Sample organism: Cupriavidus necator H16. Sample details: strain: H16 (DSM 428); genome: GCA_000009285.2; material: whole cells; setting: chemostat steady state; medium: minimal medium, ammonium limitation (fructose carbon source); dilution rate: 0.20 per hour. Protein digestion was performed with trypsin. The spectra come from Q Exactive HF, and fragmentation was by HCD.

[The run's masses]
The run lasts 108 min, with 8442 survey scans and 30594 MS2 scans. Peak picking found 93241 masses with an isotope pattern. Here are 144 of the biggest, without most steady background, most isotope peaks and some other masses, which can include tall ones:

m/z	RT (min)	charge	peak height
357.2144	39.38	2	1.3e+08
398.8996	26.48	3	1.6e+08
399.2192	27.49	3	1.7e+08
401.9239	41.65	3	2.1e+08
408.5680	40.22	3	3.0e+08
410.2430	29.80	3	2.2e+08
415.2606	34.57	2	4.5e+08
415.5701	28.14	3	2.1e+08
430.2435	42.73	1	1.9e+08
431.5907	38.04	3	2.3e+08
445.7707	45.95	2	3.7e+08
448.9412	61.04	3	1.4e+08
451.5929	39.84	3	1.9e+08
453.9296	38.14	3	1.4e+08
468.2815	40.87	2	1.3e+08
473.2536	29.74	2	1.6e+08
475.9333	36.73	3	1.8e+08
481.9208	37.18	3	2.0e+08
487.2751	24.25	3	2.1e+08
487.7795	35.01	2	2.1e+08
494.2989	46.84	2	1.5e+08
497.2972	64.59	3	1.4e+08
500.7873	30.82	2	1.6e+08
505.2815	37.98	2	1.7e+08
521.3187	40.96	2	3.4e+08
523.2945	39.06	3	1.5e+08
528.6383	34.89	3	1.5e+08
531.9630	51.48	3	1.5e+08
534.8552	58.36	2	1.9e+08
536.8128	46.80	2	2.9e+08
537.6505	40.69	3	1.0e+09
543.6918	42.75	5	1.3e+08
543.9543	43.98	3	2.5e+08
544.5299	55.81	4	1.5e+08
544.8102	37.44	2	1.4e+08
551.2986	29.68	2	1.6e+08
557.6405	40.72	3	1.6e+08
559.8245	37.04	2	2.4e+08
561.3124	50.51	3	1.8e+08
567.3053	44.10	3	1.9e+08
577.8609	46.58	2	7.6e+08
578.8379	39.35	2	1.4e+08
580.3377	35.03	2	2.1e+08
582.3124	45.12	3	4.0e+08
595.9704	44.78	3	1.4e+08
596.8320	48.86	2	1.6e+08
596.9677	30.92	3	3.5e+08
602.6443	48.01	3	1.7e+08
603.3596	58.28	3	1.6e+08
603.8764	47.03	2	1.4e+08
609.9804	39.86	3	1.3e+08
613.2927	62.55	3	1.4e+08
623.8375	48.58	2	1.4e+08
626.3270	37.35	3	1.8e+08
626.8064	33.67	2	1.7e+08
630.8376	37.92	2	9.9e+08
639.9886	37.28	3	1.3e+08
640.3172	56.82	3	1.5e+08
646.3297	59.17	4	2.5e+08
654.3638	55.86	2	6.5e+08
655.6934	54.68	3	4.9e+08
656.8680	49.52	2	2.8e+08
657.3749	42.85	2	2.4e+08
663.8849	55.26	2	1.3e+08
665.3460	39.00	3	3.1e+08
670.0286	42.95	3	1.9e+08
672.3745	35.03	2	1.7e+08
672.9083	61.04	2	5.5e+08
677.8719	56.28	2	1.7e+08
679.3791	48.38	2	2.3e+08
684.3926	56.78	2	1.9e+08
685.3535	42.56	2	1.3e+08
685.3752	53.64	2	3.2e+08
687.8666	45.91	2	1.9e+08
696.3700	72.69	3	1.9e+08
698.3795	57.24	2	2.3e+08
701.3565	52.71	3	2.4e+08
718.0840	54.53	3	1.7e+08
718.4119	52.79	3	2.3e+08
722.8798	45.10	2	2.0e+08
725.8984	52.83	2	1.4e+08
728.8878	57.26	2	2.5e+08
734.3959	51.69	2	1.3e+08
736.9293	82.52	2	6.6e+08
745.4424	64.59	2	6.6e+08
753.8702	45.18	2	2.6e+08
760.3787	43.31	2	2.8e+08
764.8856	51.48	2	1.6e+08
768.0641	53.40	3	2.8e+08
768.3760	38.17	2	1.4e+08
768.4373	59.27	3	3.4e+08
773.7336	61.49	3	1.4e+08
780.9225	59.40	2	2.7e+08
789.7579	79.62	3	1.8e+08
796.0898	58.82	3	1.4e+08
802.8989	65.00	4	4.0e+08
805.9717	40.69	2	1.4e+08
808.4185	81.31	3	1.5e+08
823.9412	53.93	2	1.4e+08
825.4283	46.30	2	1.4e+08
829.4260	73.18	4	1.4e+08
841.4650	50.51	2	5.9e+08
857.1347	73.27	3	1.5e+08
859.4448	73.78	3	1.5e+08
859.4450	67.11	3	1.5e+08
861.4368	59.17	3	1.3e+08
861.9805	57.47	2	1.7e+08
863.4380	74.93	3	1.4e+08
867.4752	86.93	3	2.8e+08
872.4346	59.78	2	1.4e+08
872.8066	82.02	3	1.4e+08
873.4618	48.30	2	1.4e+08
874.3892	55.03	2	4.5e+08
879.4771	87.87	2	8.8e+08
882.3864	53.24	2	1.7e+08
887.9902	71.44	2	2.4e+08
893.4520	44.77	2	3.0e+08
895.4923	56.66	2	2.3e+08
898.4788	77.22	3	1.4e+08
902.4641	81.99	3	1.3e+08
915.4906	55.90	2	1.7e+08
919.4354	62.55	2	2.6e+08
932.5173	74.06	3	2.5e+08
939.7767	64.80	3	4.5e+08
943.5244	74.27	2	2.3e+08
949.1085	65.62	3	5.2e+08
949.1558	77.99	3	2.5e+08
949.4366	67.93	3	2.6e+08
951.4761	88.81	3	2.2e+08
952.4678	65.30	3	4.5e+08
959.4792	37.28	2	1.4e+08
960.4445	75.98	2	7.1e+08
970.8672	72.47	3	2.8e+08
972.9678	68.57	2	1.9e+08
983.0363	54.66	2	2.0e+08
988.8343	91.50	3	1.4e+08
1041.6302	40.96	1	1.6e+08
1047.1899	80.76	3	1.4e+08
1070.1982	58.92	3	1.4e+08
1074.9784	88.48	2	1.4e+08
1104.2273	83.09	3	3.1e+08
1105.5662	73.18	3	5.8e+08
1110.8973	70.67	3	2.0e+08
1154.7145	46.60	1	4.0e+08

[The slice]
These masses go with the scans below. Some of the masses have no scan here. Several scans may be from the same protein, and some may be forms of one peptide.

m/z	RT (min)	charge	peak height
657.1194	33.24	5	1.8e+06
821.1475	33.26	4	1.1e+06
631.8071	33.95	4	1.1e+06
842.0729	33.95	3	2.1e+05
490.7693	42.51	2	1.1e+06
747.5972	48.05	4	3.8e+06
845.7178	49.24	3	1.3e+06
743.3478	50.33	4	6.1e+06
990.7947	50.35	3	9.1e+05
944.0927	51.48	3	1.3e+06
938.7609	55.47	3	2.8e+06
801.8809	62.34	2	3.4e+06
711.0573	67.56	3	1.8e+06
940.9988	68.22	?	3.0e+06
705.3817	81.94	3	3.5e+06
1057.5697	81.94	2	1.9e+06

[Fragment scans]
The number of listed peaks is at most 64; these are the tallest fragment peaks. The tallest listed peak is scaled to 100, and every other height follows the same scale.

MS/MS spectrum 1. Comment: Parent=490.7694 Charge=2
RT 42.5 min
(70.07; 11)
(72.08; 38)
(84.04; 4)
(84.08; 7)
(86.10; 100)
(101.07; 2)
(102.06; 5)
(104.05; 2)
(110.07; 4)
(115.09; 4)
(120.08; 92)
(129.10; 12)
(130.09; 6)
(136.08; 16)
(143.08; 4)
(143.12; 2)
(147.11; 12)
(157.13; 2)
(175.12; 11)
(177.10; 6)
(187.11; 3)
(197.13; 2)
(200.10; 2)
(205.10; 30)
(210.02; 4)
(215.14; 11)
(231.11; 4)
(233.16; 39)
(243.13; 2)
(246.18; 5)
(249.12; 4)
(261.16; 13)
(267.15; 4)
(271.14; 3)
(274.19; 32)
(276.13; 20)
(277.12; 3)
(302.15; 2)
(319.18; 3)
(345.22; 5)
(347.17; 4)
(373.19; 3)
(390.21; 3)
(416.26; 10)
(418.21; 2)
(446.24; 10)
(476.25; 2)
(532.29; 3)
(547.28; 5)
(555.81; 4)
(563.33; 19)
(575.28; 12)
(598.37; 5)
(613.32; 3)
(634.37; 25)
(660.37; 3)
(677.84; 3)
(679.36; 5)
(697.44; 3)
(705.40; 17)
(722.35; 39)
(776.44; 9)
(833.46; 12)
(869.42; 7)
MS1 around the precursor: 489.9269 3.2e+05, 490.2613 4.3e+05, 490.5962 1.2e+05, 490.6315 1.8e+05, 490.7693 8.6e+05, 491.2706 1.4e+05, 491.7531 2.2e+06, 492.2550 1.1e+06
Hits:
#1 FGAAAFAGLR: confident
Matched peaks: 86.10 imm. L/I; 115.09 int(AA-28); 120.08 imm. F; 143.08 int(AA); 175.12 y1; 177.10 a2; 200.10 int(GAA); 205.10 b2; 271.14 int(GAAA); 276.13 b3; 319.18 a4; 345.22 y3; 347.17 b4; 390.21 a5; 416.26 y4; 418.21 b5; 563.33 y5; 634.37 y6; 705.40 y7; 776.44 y8; 833.46 y9

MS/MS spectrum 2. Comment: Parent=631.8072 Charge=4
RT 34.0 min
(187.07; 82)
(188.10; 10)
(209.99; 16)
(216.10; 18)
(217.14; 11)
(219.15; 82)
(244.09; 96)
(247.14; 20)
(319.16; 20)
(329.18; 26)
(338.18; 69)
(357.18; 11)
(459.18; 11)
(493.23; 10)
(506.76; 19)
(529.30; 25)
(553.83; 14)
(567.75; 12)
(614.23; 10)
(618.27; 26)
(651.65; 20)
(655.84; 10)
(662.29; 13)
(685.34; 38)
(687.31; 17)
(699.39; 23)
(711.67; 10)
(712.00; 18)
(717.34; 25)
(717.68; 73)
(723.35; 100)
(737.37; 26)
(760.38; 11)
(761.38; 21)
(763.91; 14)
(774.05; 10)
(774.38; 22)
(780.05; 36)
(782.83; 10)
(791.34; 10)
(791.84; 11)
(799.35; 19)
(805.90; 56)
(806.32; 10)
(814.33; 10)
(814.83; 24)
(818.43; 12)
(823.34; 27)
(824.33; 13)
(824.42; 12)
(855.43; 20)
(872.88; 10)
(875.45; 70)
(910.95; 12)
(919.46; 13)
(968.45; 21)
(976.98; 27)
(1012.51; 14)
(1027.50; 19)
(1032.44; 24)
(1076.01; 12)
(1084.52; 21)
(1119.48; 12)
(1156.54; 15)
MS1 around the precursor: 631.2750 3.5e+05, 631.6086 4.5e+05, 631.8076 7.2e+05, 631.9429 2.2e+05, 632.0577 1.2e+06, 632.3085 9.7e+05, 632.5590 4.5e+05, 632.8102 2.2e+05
Hits:
#1 DAGINTDQVHYLNAHGTSTPLGDK: confident
Matched peaks: 187.07 b2; 216.10 a3; 244.09 b3; 319.16 y3; 329.18 a4; 357.18 b4; 459.18 int(NTDQ); 506.76 y10^2+; 529.30 y5; 651.65 y18^3+; 655.84 y13^2+; 685.34 y19^3+; 723.35 y20^3+; 737.37 y14^2+; 780.05 y22^3+; 805.90 y15^2+; 818.43 y8; 855.43 y16^2+; 875.45 y9; 910.95 y17-17^2+; 919.46 y17^2+; 976.98 y18^2+; 1012.51 y10; 1027.50 y19^2+; 1076.01 y20-17^2+; 1084.52 y20^2+

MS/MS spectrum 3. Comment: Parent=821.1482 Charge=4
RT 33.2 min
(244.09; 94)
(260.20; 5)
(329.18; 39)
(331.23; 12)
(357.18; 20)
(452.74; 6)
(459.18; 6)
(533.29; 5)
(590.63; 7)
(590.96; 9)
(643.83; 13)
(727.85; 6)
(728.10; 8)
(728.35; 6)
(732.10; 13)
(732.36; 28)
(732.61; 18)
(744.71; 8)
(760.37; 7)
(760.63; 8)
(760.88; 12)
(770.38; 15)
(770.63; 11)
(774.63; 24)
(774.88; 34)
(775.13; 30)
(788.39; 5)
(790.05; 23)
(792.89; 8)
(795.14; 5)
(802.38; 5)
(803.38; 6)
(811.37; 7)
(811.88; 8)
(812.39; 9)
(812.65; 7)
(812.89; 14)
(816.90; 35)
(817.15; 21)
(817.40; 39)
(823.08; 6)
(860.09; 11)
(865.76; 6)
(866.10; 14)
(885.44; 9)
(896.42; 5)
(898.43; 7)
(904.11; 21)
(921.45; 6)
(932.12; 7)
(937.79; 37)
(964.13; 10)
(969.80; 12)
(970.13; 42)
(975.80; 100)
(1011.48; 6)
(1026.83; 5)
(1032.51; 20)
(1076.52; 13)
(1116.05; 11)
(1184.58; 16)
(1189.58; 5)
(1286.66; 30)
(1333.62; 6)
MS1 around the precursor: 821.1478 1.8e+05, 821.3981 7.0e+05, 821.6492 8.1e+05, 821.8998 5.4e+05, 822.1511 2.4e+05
Against scan 2, this peptide measures about 757.36 Da heavier. Recurring here: that scan's b3 and b4. Moved by the same mass, divided by the ion's charge: that scan's y3 to 1076.52 (y10 here), y5 to 1286.66 (y12 here), y10^2+ to 885.44 (y17^2+ here), y14^2+ to 1116.05 (y21^2+ here), y15^2+ to 1184.58 (y22^2+ here).
Hits:
#1 DAGINTDQVHYLNAHGTSTPLGDKNESDAIK: confident
Matched peaks: 244.09 b3; 260.20 y2; 329.18 a4; 331.23 y3; 357.18 b4; 452.74 y8^2+; 459.18 int(NTDQ); 533.29 y5; 590.63 y17^3+; 590.96 y17^3+ M+1; 643.83 y12^2+; 760.37 y28^4+; 760.63 y28^4+ M+1; 760.88 y28^4+ M+2; 774.63 y29^4+; 774.88 y29^4+ M+1; 775.13 y29^4+ M+2; 788.39 y15^2+; 790.05 y22^3+; 816.90 y16^2+; 817.40 y16^2+ M+1; 823.08 y23^3+; 865.76 y24^3+; 866.10 y24^3+ M+1; 885.44 y17^2+; 904.11 y25^3+; 937.79 y26^3+; 975.80 y27^3+; 1032.51 y29^3+; 1076.52 y10; 1116.05 y21^2+; 1184.58 y22^2+; 1286.66 y12

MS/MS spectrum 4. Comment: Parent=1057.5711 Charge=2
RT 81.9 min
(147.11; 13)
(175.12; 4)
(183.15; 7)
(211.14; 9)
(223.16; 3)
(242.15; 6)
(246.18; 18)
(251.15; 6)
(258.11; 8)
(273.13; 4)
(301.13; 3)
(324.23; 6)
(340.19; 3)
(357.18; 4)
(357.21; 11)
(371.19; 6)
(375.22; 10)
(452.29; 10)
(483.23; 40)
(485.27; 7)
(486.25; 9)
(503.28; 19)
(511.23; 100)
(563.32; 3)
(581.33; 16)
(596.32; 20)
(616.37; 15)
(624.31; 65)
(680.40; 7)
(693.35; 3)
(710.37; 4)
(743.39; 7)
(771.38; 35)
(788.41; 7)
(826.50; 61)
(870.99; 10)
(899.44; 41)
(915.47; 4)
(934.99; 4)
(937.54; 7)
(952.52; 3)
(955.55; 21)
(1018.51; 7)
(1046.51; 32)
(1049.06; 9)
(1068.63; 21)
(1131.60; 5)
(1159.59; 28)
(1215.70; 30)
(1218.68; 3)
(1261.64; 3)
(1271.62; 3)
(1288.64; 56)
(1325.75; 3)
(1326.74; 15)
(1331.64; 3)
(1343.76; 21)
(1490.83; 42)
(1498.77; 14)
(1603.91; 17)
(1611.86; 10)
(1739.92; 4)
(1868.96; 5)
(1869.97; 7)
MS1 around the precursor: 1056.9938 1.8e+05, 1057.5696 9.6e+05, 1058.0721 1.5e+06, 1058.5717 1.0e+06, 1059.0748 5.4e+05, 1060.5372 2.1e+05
Hits:
#1 [Gln->pyro-Glu]-QVYHLFQFIEPLLQEVK: confident
Matched peaks: 147.11 y1; 183.15 int(PL-28); 211.14 int(PL); 223.16 int(HL-28); 242.15 int(LQ); 246.18 y2; 251.15 int(HL); 258.11 int(QE); 273.13 int(YH-28); 301.13 int(YH); 324.23 int(PLL); 340.19 int(IEP); 357.18 int(QEV); 357.21 y3-18; 371.19 int(LQE); 375.22 y3; 452.29 int(PLLQ); 483.23 a4; 485.27 y4-18; 486.25 y4-17; 503.28 y4; 511.23 b4; 581.33 int(PLLQE); 596.32 a5; 616.37 y5; 624.31 b5; 680.40 int(PLLQEV); 693.35 b11^2+; 743.39 a6; 771.38 b6; 826.50 y7; 870.99 y14^2+; 899.44 b7; 934.99 b15^2+; 937.54 y8-18; 952.52 y15^2+; 955.55 y8; 1018.51 a8; 1046.51 b8; 1049.06 precursor-17^2+; 1068.63 y9; 1131.60 a9; 1159.59 b9; 1215.70 y10; 1271.62 b10-17; 1288.64 b10; 1325.75 y11-18; 1326.74 y11-17; 1343.76 y11; 1490.83 y12; 1498.77 b12; 1603.91 y13; 1611.86 b13; 1739.92 b14; 1868.96 b15; 1869.97 b15 M+1

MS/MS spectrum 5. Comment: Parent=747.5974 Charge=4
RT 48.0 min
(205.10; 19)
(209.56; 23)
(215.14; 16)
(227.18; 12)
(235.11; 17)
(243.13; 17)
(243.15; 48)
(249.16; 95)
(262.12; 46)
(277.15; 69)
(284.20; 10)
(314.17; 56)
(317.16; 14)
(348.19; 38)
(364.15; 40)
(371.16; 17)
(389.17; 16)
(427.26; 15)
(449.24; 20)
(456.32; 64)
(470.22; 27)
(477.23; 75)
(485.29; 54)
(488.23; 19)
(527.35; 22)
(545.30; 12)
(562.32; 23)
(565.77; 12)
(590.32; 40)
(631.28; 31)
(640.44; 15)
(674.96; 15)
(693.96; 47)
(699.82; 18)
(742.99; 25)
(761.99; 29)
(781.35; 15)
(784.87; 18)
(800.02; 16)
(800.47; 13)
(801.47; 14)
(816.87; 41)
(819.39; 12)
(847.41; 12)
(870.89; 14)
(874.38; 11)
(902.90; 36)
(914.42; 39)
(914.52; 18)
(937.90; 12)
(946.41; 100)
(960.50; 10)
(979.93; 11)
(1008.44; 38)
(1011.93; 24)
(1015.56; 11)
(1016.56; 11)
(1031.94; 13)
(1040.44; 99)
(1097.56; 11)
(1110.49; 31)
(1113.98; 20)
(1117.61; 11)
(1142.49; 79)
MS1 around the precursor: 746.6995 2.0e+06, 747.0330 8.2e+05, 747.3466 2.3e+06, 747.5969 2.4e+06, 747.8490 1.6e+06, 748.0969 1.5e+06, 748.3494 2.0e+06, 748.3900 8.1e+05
Hits:
#1 IYAELIGFGMSGDAYHMTAPNM[Oxidation]DGPRR picked at isotope +1: leaning
#2 IYAELIGFGMSGDAYHM[Oxidation]TAPNMDGPRR picked at isotope +1: doubtful
Same sequence; the site is what is uncertain.
Matched peaks (first sequence): 205.10 int(GF); 215.14 int(EL-28); 227.18 int(LI); 235.11 int(YA); 243.13 int(EL); 243.15 y4^2+; 249.16 a2; 262.12 int(GFG); 277.15 b2; 284.20 int(LIG); 314.17 int(AEL); 348.19 b3; 364.15 int(YAE); 427.26 int(AELI); 449.24 a4; 477.23 b4; 485.29 y4; 562.32 a5; 565.77 y10^2+; 590.32 b5; 674.96 y18^3+; 693.96 y19^3+; 699.82 y12^2+; 742.99 y20^3+; 761.99 y21^3+; 781.35 y13^2+; 784.87 y14-64^2+; 816.87 y14^2+; 870.89 y16-64^2+; 874.38 y15^2+; 902.90 y16^2+; 914.42 y17-64^2+; 937.90 y17-17^2+; 946.41 y17^2+; 979.93 y18-64^2+; 1008.44 y19-64^2+; 1011.93 y18^2+; 1031.94 y19-17^2+; 1040.44 y19^2+; 1110.49 y21-64^2+; 1113.98 y20^2+; 1142.49 y21^2+

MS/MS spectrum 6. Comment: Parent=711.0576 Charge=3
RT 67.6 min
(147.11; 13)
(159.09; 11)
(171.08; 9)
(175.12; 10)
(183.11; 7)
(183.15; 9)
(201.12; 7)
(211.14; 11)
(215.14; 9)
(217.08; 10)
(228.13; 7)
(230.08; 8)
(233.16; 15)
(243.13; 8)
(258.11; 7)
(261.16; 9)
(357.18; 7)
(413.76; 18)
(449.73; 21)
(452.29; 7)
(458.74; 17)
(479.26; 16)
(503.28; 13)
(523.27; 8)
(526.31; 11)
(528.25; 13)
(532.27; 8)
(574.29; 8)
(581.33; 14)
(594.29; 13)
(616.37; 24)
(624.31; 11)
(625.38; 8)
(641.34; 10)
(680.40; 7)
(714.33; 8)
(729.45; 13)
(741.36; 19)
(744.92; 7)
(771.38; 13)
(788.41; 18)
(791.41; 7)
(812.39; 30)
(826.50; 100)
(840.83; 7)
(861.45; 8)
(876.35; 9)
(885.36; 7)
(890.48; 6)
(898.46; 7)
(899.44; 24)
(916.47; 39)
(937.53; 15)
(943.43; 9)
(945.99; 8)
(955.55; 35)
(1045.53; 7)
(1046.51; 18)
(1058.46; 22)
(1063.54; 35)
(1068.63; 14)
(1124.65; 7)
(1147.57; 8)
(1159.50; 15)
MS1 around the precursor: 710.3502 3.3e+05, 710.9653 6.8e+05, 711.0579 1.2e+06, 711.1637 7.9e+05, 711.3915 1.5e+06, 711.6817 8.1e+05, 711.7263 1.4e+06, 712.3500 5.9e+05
Compared with scan 4, the neutral mass is about 17.02 Da heavier. Shared peaks include scan 4's y1, y4, y5, y7, y8 and y9. Moved by the same mass: scan 4's b5 to 641.34, b6 to 788.41, b7 to 916.47, b8 to 1063.54.
Hits:
#1 QVYHLFQFIEPLLQEVK: confident
Matched peaks: 147.11 y1; 183.15 int(PL-28); 211.14 int(PL); 215.14 int(IE-28); 228.13 b2; 233.16 int(LF-28); 243.13 int(IE); 258.11 int(QE); 261.16 int(LF); 357.18 int(QEV); 413.76 y7^2+; 449.73 b7-18^2+; 452.29 int(PLLQ); 458.74 b7^2+; 503.28 y4; 523.27 b8-18^2+; 532.27 b8^2+; 581.33 int(PLLQE); 616.37 y5; 624.31 b5-17; 641.34 b5; 680.40 int(PLLQEV); 729.45 y6; 771.38 b6-17; 788.41 b6; 826.50 y7; 898.46 b7-18; 899.44 b7-17; 916.47 b7; 937.53 y8-18; 955.55 y8; 1045.53 b8-18; 1046.51 b8-17; 1063.54 b8; 1068.63 y9

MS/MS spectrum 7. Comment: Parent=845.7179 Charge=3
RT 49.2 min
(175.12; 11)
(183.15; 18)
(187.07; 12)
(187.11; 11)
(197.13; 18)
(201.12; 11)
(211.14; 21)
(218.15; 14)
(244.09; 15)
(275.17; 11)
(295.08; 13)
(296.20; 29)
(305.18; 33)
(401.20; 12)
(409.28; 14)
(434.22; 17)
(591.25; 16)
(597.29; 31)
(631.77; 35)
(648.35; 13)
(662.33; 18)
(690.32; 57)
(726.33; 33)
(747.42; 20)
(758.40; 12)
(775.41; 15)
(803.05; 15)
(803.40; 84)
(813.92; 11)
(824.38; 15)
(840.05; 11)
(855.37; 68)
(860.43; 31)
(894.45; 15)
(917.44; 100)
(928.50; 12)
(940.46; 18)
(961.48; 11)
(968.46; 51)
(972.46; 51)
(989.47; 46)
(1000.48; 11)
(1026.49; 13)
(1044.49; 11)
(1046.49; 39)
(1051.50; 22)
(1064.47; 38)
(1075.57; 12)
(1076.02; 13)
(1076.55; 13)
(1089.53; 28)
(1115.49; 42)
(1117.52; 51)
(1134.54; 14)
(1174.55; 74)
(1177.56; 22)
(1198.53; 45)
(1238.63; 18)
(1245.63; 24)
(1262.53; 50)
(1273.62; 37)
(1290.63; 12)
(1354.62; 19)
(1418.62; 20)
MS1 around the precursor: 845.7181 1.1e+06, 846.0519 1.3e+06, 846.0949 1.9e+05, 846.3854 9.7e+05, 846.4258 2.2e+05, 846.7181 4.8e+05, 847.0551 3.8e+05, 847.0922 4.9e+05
Hits:
#1 DRDGFVLGEGAGVM[Oxidation]M[Oxidation]LEEYESAK: confident
Matched peaks: 187.07 int(GE); 201.12 y2-17; 218.15 y2; 244.09 int(GEG); 295.08 int(M[Oxidation]M[Oxidation]); 305.18 y3; 434.22 y4; 591.25 b5; 597.29 y5; 631.77 y10^2+; 662.33 a6; 690.32 b6; 726.33 y6; 775.41 a7; 803.40 b7; 824.38 precursor-64^3+; 855.37 y7; 860.43 b8; 961.48 a9; 968.46 y8; 989.47 b9; 1046.49 b10; 1051.50 y9-64; 1089.53 a11; 1115.49 y9; 1117.52 b11; 1174.55 b12; 1198.53 y10-64; 1245.63 a13; 1262.53 y10; 1273.62 b13; 1354.62 y12-64; 1418.62 y12

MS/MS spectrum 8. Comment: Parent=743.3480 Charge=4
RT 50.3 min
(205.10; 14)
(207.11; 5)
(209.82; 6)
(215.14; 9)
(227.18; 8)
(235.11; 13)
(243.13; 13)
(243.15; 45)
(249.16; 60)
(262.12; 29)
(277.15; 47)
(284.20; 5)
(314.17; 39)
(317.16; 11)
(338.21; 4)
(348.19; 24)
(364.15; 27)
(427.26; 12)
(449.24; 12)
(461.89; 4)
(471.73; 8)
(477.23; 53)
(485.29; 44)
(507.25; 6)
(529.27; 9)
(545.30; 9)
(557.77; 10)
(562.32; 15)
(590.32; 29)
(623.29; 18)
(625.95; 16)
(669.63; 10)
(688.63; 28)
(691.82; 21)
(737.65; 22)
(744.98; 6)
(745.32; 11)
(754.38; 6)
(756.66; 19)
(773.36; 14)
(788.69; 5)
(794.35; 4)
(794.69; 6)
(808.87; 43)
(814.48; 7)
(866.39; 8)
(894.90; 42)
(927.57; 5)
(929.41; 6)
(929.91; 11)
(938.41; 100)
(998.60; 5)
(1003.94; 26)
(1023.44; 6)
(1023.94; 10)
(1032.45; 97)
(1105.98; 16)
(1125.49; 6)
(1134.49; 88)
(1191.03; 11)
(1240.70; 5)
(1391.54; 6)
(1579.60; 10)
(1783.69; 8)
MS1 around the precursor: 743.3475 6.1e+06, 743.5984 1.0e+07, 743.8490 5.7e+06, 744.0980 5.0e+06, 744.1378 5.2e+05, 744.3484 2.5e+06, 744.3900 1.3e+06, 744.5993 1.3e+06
Hits:
#1 IYAELIGFGMSGDAYHMTAPNMDGPRR: confident
Matched peaks: 205.10 int(GF); 207.11 int(YA-28); 215.14 int(EL-28); 227.18 int(LI); 235.11 int(YA); 243.13 int(EL); 243.15 y4^2+; 249.16 a2; 262.12 int(GFG); 277.15 b2; 284.20 int(LIG); 314.17 int(AEL); 348.19 b3; 364.15 int(YAE); 427.26 int(AELI); 449.24 a4; 471.73 y8^2+; 477.23 b4; 485.29 y4; 507.25 y9^2+; 557.77 y10^2+; 562.32 a5; 590.32 b5; 623.29 y11^2+; 625.95 y17^3+; 669.63 y18^3+; 688.63 y19^3+; 691.82 y12^2+; 737.65 y20^3+; 756.66 y21^3+; 773.36 y13^2+; 808.87 y14^2+; 866.39 y15^2+; 894.90 y16^2+; 929.41 y17-18^2+; 929.91 y17-17^2+; 938.41 y17^2+; 1003.94 y18^2+; 1023.44 y19-18^2+; 1023.94 y19-17^2+; 1032.45 y19^2+; 1105.98 y20^2+; 1125.49 y21-18^2+; 1134.49 y21^2+; 1191.03 y22^2+

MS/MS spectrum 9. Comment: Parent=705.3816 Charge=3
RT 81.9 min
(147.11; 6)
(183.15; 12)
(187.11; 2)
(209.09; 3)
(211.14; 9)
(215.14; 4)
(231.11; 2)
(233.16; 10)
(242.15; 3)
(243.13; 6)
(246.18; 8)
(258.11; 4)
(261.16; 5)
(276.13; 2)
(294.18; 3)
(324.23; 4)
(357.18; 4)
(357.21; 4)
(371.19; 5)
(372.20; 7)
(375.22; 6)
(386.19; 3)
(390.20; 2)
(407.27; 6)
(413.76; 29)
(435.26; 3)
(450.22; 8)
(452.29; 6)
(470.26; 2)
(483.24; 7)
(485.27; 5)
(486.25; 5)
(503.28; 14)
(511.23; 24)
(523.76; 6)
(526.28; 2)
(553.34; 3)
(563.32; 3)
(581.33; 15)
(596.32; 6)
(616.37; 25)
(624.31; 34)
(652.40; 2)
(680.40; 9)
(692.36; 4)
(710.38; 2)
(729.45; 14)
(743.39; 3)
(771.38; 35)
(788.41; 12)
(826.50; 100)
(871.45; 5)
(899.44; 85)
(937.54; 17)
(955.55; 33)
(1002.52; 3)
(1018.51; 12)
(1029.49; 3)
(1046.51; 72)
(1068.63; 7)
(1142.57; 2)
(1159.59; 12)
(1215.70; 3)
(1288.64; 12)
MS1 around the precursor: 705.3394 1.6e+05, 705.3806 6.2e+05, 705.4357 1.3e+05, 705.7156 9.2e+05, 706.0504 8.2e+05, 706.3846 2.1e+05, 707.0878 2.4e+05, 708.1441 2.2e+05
The same neutral mass as scan 4, in a different charge state and at about the same time. The peaks in common include that scan's y2, y3, y4, y5, y7, y8, y9 and y10.
Hits:
#1 [Gln->pyro-Glu]-QVYHLFQFIEPLLQEVK: confident
Matched peaks: 147.11 y1; 183.15 int(PL-28); 211.14 int(PL); 215.14 int(IE-28); 233.16 int(LF-28); 242.15 int(LQ); 243.13 int(IE); 246.18 y2; 258.11 int(QE); 261.16 int(LF); 276.13 int(FQ); 324.23 int(PLL); 357.18 int(QEV); 357.21 y3-18; 371.19 int(LQE); 375.22 y3; 386.19 b6^2+; 390.20 int(FIE); 413.76 y7^2+; 450.22 b7^2+; 452.29 int(PLLQ); 470.26 int(LQEV); 483.24 a4; 485.27 y4-18; 486.25 y4-17; 503.28 y4; 511.23 b4; 523.76 b8^2+; 526.28 int(HLFQ); 581.33 int(PLLQE); 596.32 a5; 616.37 y5; 624.31 b5; 680.40 int(PLLQEV); 729.45 y6; 743.39 a6; 771.38 b6; 826.50 y7; 871.45 a7; 899.44 b7; 937.54 y8-18; 955.55 y8; 1018.51 a8; 1029.49 b8-17; 1046.51 b8; 1068.63 y9; 1142.57 b9-17; 1159.59 b9; 1215.70 y10; 1288.64 b10

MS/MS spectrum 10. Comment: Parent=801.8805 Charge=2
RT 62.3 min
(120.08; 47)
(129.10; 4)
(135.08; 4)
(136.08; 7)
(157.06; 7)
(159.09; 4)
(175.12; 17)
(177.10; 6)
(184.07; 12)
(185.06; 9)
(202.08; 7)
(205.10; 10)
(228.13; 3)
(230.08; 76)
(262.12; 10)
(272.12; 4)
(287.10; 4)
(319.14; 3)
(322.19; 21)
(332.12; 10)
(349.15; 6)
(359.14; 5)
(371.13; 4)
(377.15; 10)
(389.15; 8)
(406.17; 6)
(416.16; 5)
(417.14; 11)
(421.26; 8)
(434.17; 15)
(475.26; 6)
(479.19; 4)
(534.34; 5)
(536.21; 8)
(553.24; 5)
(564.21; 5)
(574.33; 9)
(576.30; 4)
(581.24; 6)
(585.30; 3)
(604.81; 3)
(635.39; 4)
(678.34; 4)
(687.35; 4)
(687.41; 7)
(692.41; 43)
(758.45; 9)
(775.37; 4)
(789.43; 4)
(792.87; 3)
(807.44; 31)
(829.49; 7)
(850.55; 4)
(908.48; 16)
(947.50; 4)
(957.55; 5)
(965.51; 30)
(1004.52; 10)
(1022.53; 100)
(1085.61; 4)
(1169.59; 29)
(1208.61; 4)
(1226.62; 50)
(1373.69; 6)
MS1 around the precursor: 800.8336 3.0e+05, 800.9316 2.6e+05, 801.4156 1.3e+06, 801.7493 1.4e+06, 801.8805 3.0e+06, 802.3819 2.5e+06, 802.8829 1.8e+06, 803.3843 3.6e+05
Hits:
#1 NN[Deamidated]FGFGGTN[Deamidated]GTLVFR: leaning
#2 N[Deamidated]NFGFGGTN[Deamidated]GTLVFR: doubtful
Same sequence; the site is what is uncertain.
Matched peaks (first sequence): 120.08 imm. F; 175.12 y1; 177.10 int(FG-28); 202.08 a2; 205.10 int(FG); 230.08 b2; 262.12 int(GFG); 319.14 int(GFGG); 322.19 y2; 349.15 a3; 359.14 b3-18; 377.15 b3; 406.17 a4; 416.16 b4-18; 417.14 b4-17; 421.26 y3; 434.17 b4; 534.34 y4; 553.24 a5; 564.21 b5-17; 576.30 y11-18^2+; 581.24 b5; 585.30 y11^2+; 604.81 y12-18^2+; 635.39 y5; 678.34 y13-18^2+; 687.35 y13^2+; 692.41 y6; 789.43 y7-18; 792.87 precursor-18^2+; 807.44 y7; 908.48 y8; 947.50 y9-18; 965.51 y9; 1004.52 y10-18; 1022.53 y10; 1169.59 y11; 1208.61 y12-18; 1226.62 y12; 1373.69 y13

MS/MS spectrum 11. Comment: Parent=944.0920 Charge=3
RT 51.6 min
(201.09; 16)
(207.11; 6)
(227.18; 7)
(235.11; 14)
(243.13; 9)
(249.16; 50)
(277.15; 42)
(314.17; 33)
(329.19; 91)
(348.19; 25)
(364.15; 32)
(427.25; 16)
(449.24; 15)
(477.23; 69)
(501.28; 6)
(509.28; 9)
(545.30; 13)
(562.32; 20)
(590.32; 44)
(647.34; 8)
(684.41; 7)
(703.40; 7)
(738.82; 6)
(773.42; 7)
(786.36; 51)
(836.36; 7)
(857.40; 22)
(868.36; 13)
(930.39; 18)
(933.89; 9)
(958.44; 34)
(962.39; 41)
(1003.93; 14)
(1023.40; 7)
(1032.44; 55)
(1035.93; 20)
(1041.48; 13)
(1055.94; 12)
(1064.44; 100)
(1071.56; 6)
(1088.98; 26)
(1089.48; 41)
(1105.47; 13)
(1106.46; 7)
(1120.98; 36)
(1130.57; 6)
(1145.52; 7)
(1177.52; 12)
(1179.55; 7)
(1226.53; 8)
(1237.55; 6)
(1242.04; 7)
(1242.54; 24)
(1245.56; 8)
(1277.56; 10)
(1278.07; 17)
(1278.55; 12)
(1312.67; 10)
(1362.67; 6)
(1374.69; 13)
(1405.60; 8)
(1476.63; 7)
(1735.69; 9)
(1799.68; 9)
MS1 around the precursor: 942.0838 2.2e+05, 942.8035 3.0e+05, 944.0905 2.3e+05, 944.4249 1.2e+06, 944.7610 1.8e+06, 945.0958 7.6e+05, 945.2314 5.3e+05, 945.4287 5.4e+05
Compared with scan 8, the neutral mass is about 140.11 Da lighter. Recurring here: that scan's b2, b3, b4 and b5. Moved by the same mass, divided by the ion's charge: scan 8's y14^2+ to 738.82 (y13^2+ here), y17^2+ to 868.36 (y16^2+ here), y18^2+ to 933.89 (y17^2+ here), y19^2+ to 962.39 (y18^2+ here), y20^2+ to 1035.93 (y19^2+ here).
Hits:
#1 IYAELIGFGMSGDAYHM[Oxidation]TAPNMDGPR: confident
Matched peaks: 201.09 int(AE); 207.11 int(YA-28); 227.18 int(LI); 235.11 int(YA); 243.13 int(EL); 249.16 a2; 277.15 b2; 314.17 int(AEL); 329.19 y3; 348.19 b3; 364.15 int(YAE); 427.25 int(AELI); 449.24 a4; 477.23 b4; 562.32 a5; 590.32 b5; 703.40 b6; 738.82 y13^2+; 786.36 y7; 836.36 y16-64^2+; 857.40 y8; 868.36 y16^2+; 930.39 y18-64^2+; 933.89 y17^2+; 958.44 y9; 962.39 y18^2+; 1003.93 y19-64^2+; 1032.44 y20-64^2+; 1035.93 y19^2+; 1041.48 y10-64; 1064.44 y20^2+; 1088.98 y21-64^2+; 1089.48 y21-64^2+ M+1; 1105.47 y10; 1120.98 y21^2+; 1145.52 y22-64^2+; 1177.52 y22^2+; 1242.04 y23^2+; 1242.54 y11; 1245.56 y24-64^2+; 1277.56 y24^2+; 1278.07 y24^2+ M+1; 1405.60 y12; 1476.63 y13

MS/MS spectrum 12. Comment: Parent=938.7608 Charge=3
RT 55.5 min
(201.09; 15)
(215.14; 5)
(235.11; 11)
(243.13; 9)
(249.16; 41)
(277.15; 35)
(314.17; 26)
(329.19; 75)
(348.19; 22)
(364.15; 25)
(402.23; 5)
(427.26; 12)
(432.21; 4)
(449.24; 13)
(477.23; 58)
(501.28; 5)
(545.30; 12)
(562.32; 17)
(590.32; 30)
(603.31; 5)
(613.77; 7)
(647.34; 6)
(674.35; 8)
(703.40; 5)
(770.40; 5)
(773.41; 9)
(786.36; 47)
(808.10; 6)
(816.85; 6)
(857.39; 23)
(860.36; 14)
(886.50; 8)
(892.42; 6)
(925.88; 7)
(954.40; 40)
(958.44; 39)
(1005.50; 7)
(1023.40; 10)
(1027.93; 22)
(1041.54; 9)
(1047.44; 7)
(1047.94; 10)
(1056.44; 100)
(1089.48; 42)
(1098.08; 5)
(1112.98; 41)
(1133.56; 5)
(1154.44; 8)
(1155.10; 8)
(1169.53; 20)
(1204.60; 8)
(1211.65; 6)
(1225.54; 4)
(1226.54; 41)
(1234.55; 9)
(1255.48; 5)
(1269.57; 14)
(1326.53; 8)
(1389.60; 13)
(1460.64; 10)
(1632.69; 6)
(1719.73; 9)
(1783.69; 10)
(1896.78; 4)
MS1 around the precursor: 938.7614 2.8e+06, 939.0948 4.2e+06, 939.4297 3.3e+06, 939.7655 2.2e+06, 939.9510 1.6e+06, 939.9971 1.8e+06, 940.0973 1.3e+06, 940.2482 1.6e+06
Against scan 11, this peptide measures about 15.99 Da lighter. Recurring here: that scan's b3, b4, b5, b6, y3, y7, y8 and y9. Moved by the same mass, divided by the ion's charge: that scan's y10 to 1089.48, y11 to 1226.54, y12 to 1389.60, y13 to 1460.64, y16^2+ to 860.36.
Hits:
#1 IYAELIGFGMSGDAYHMTAPNMDGPR: confident
Matched peaks: 201.09 int(AE); 215.14 int(EL-28); 235.11 int(YA); 243.13 int(EL); 249.16 a2; 277.15 b2; 314.17 int(AEL); 329.19 y3; 348.19 b3; 364.15 int(YAE); 427.26 int(AELI); 449.24 a4; 477.23 b4; 562.32 a5; 590.32 b5; 613.77 y11^2+; 703.40 b6; 786.36 y7; 816.85 y15^2+; 857.39 y8; 860.36 y16^2+; 925.88 y17^2+; 954.40 y18^2+; 958.44 y9; 1027.93 y19^2+; 1047.44 y20-18^2+; 1047.94 y20-17^2+; 1056.44 y20^2+; 1089.48 y10; 1112.98 y21^2+; 1169.53 y22^2+; 1225.54 y23-17^2+; 1226.54 y11; 1234.55 b23-18^2+; 1269.57 y24^2+; 1389.60 y12; 1460.64 y13; 1632.69 y15; 1719.73 y16
Probably mixed in: SDKPVVVVGSM[Oxidation]RPGTALGADGALNLYDAVLVASNPASK, charge 4, m/z 939.75; its peaks: 402.23 y4; 603.31 y6; 674.35 y7; 773.41 y8; 886.50 y9

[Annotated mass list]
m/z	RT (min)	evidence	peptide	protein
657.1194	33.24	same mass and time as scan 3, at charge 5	DAGINTDQVHYLNAHGTSTPLGDKNESDAIK	fabF
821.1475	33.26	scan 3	DAGINTDQVHYLNAHGTSTPLGDKNESDAIK	fabF
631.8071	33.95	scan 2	DAGINTDQVHYLNAHGTSTPLGDK	fabF
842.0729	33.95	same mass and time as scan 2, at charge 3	DAGINTDQVHYLNAHGTSTPLGDK	fabF
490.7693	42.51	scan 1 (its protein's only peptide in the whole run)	FGAAAFAGLR	ispD (rests on one peptide)
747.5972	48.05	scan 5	IYAELIGFGMSGDAYHMTAPNM[Oxidation]DGPRR picked at isotope +1 (site uncertain)	fabF
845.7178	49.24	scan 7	DRDGFVLGEGAGVM[Oxidation]M[Oxidation]LEEYESAK	fabF
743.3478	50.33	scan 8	IYAELIGFGMSGDAYHMTAPNMDGPRR	fabF
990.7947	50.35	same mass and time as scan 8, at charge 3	IYAELIGFGMSGDAYHMTAPNMDGPRR	fabF
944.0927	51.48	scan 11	IYAELIGFGMSGDAYHM[Oxidation]TAPNMDGPR	fabF
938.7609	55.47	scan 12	IYAELIGFGMSGDAYHMTAPNMDGPR	fabF
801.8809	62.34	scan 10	NN[Deamidated]FGFGGTN[Deamidated]GTLVFR (site uncertain)	fabF
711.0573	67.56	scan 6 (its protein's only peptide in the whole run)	QVYHLFQFIEPLLQEVK	SAM-dependent methyltransferase (Q0KD03) (rests on one peptide)
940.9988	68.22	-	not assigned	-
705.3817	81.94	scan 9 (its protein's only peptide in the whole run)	[Gln->pyro-Glu]-QVYHLFQFIEPLLQEVK	SAM-dependent methyltransferase (Q0KD03) (rests on one peptide)
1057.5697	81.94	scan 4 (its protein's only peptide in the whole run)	[Gln->pyro-Glu]-QVYHLFQFIEPLLQEVK	SAM-dependent methyltransferase (Q0KD03) (rests on one peptide)

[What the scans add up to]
- Scans 2, 3, 5, 7, 8, 10, 11 and 12: 6 peptides of 3-oxoacyl-[acyl-carrier-protein] synthase 2 (fabF, Q0K8M3). These scans cover residues 226-248, 254-280, 288-318 and 394-408 of its 410 residues.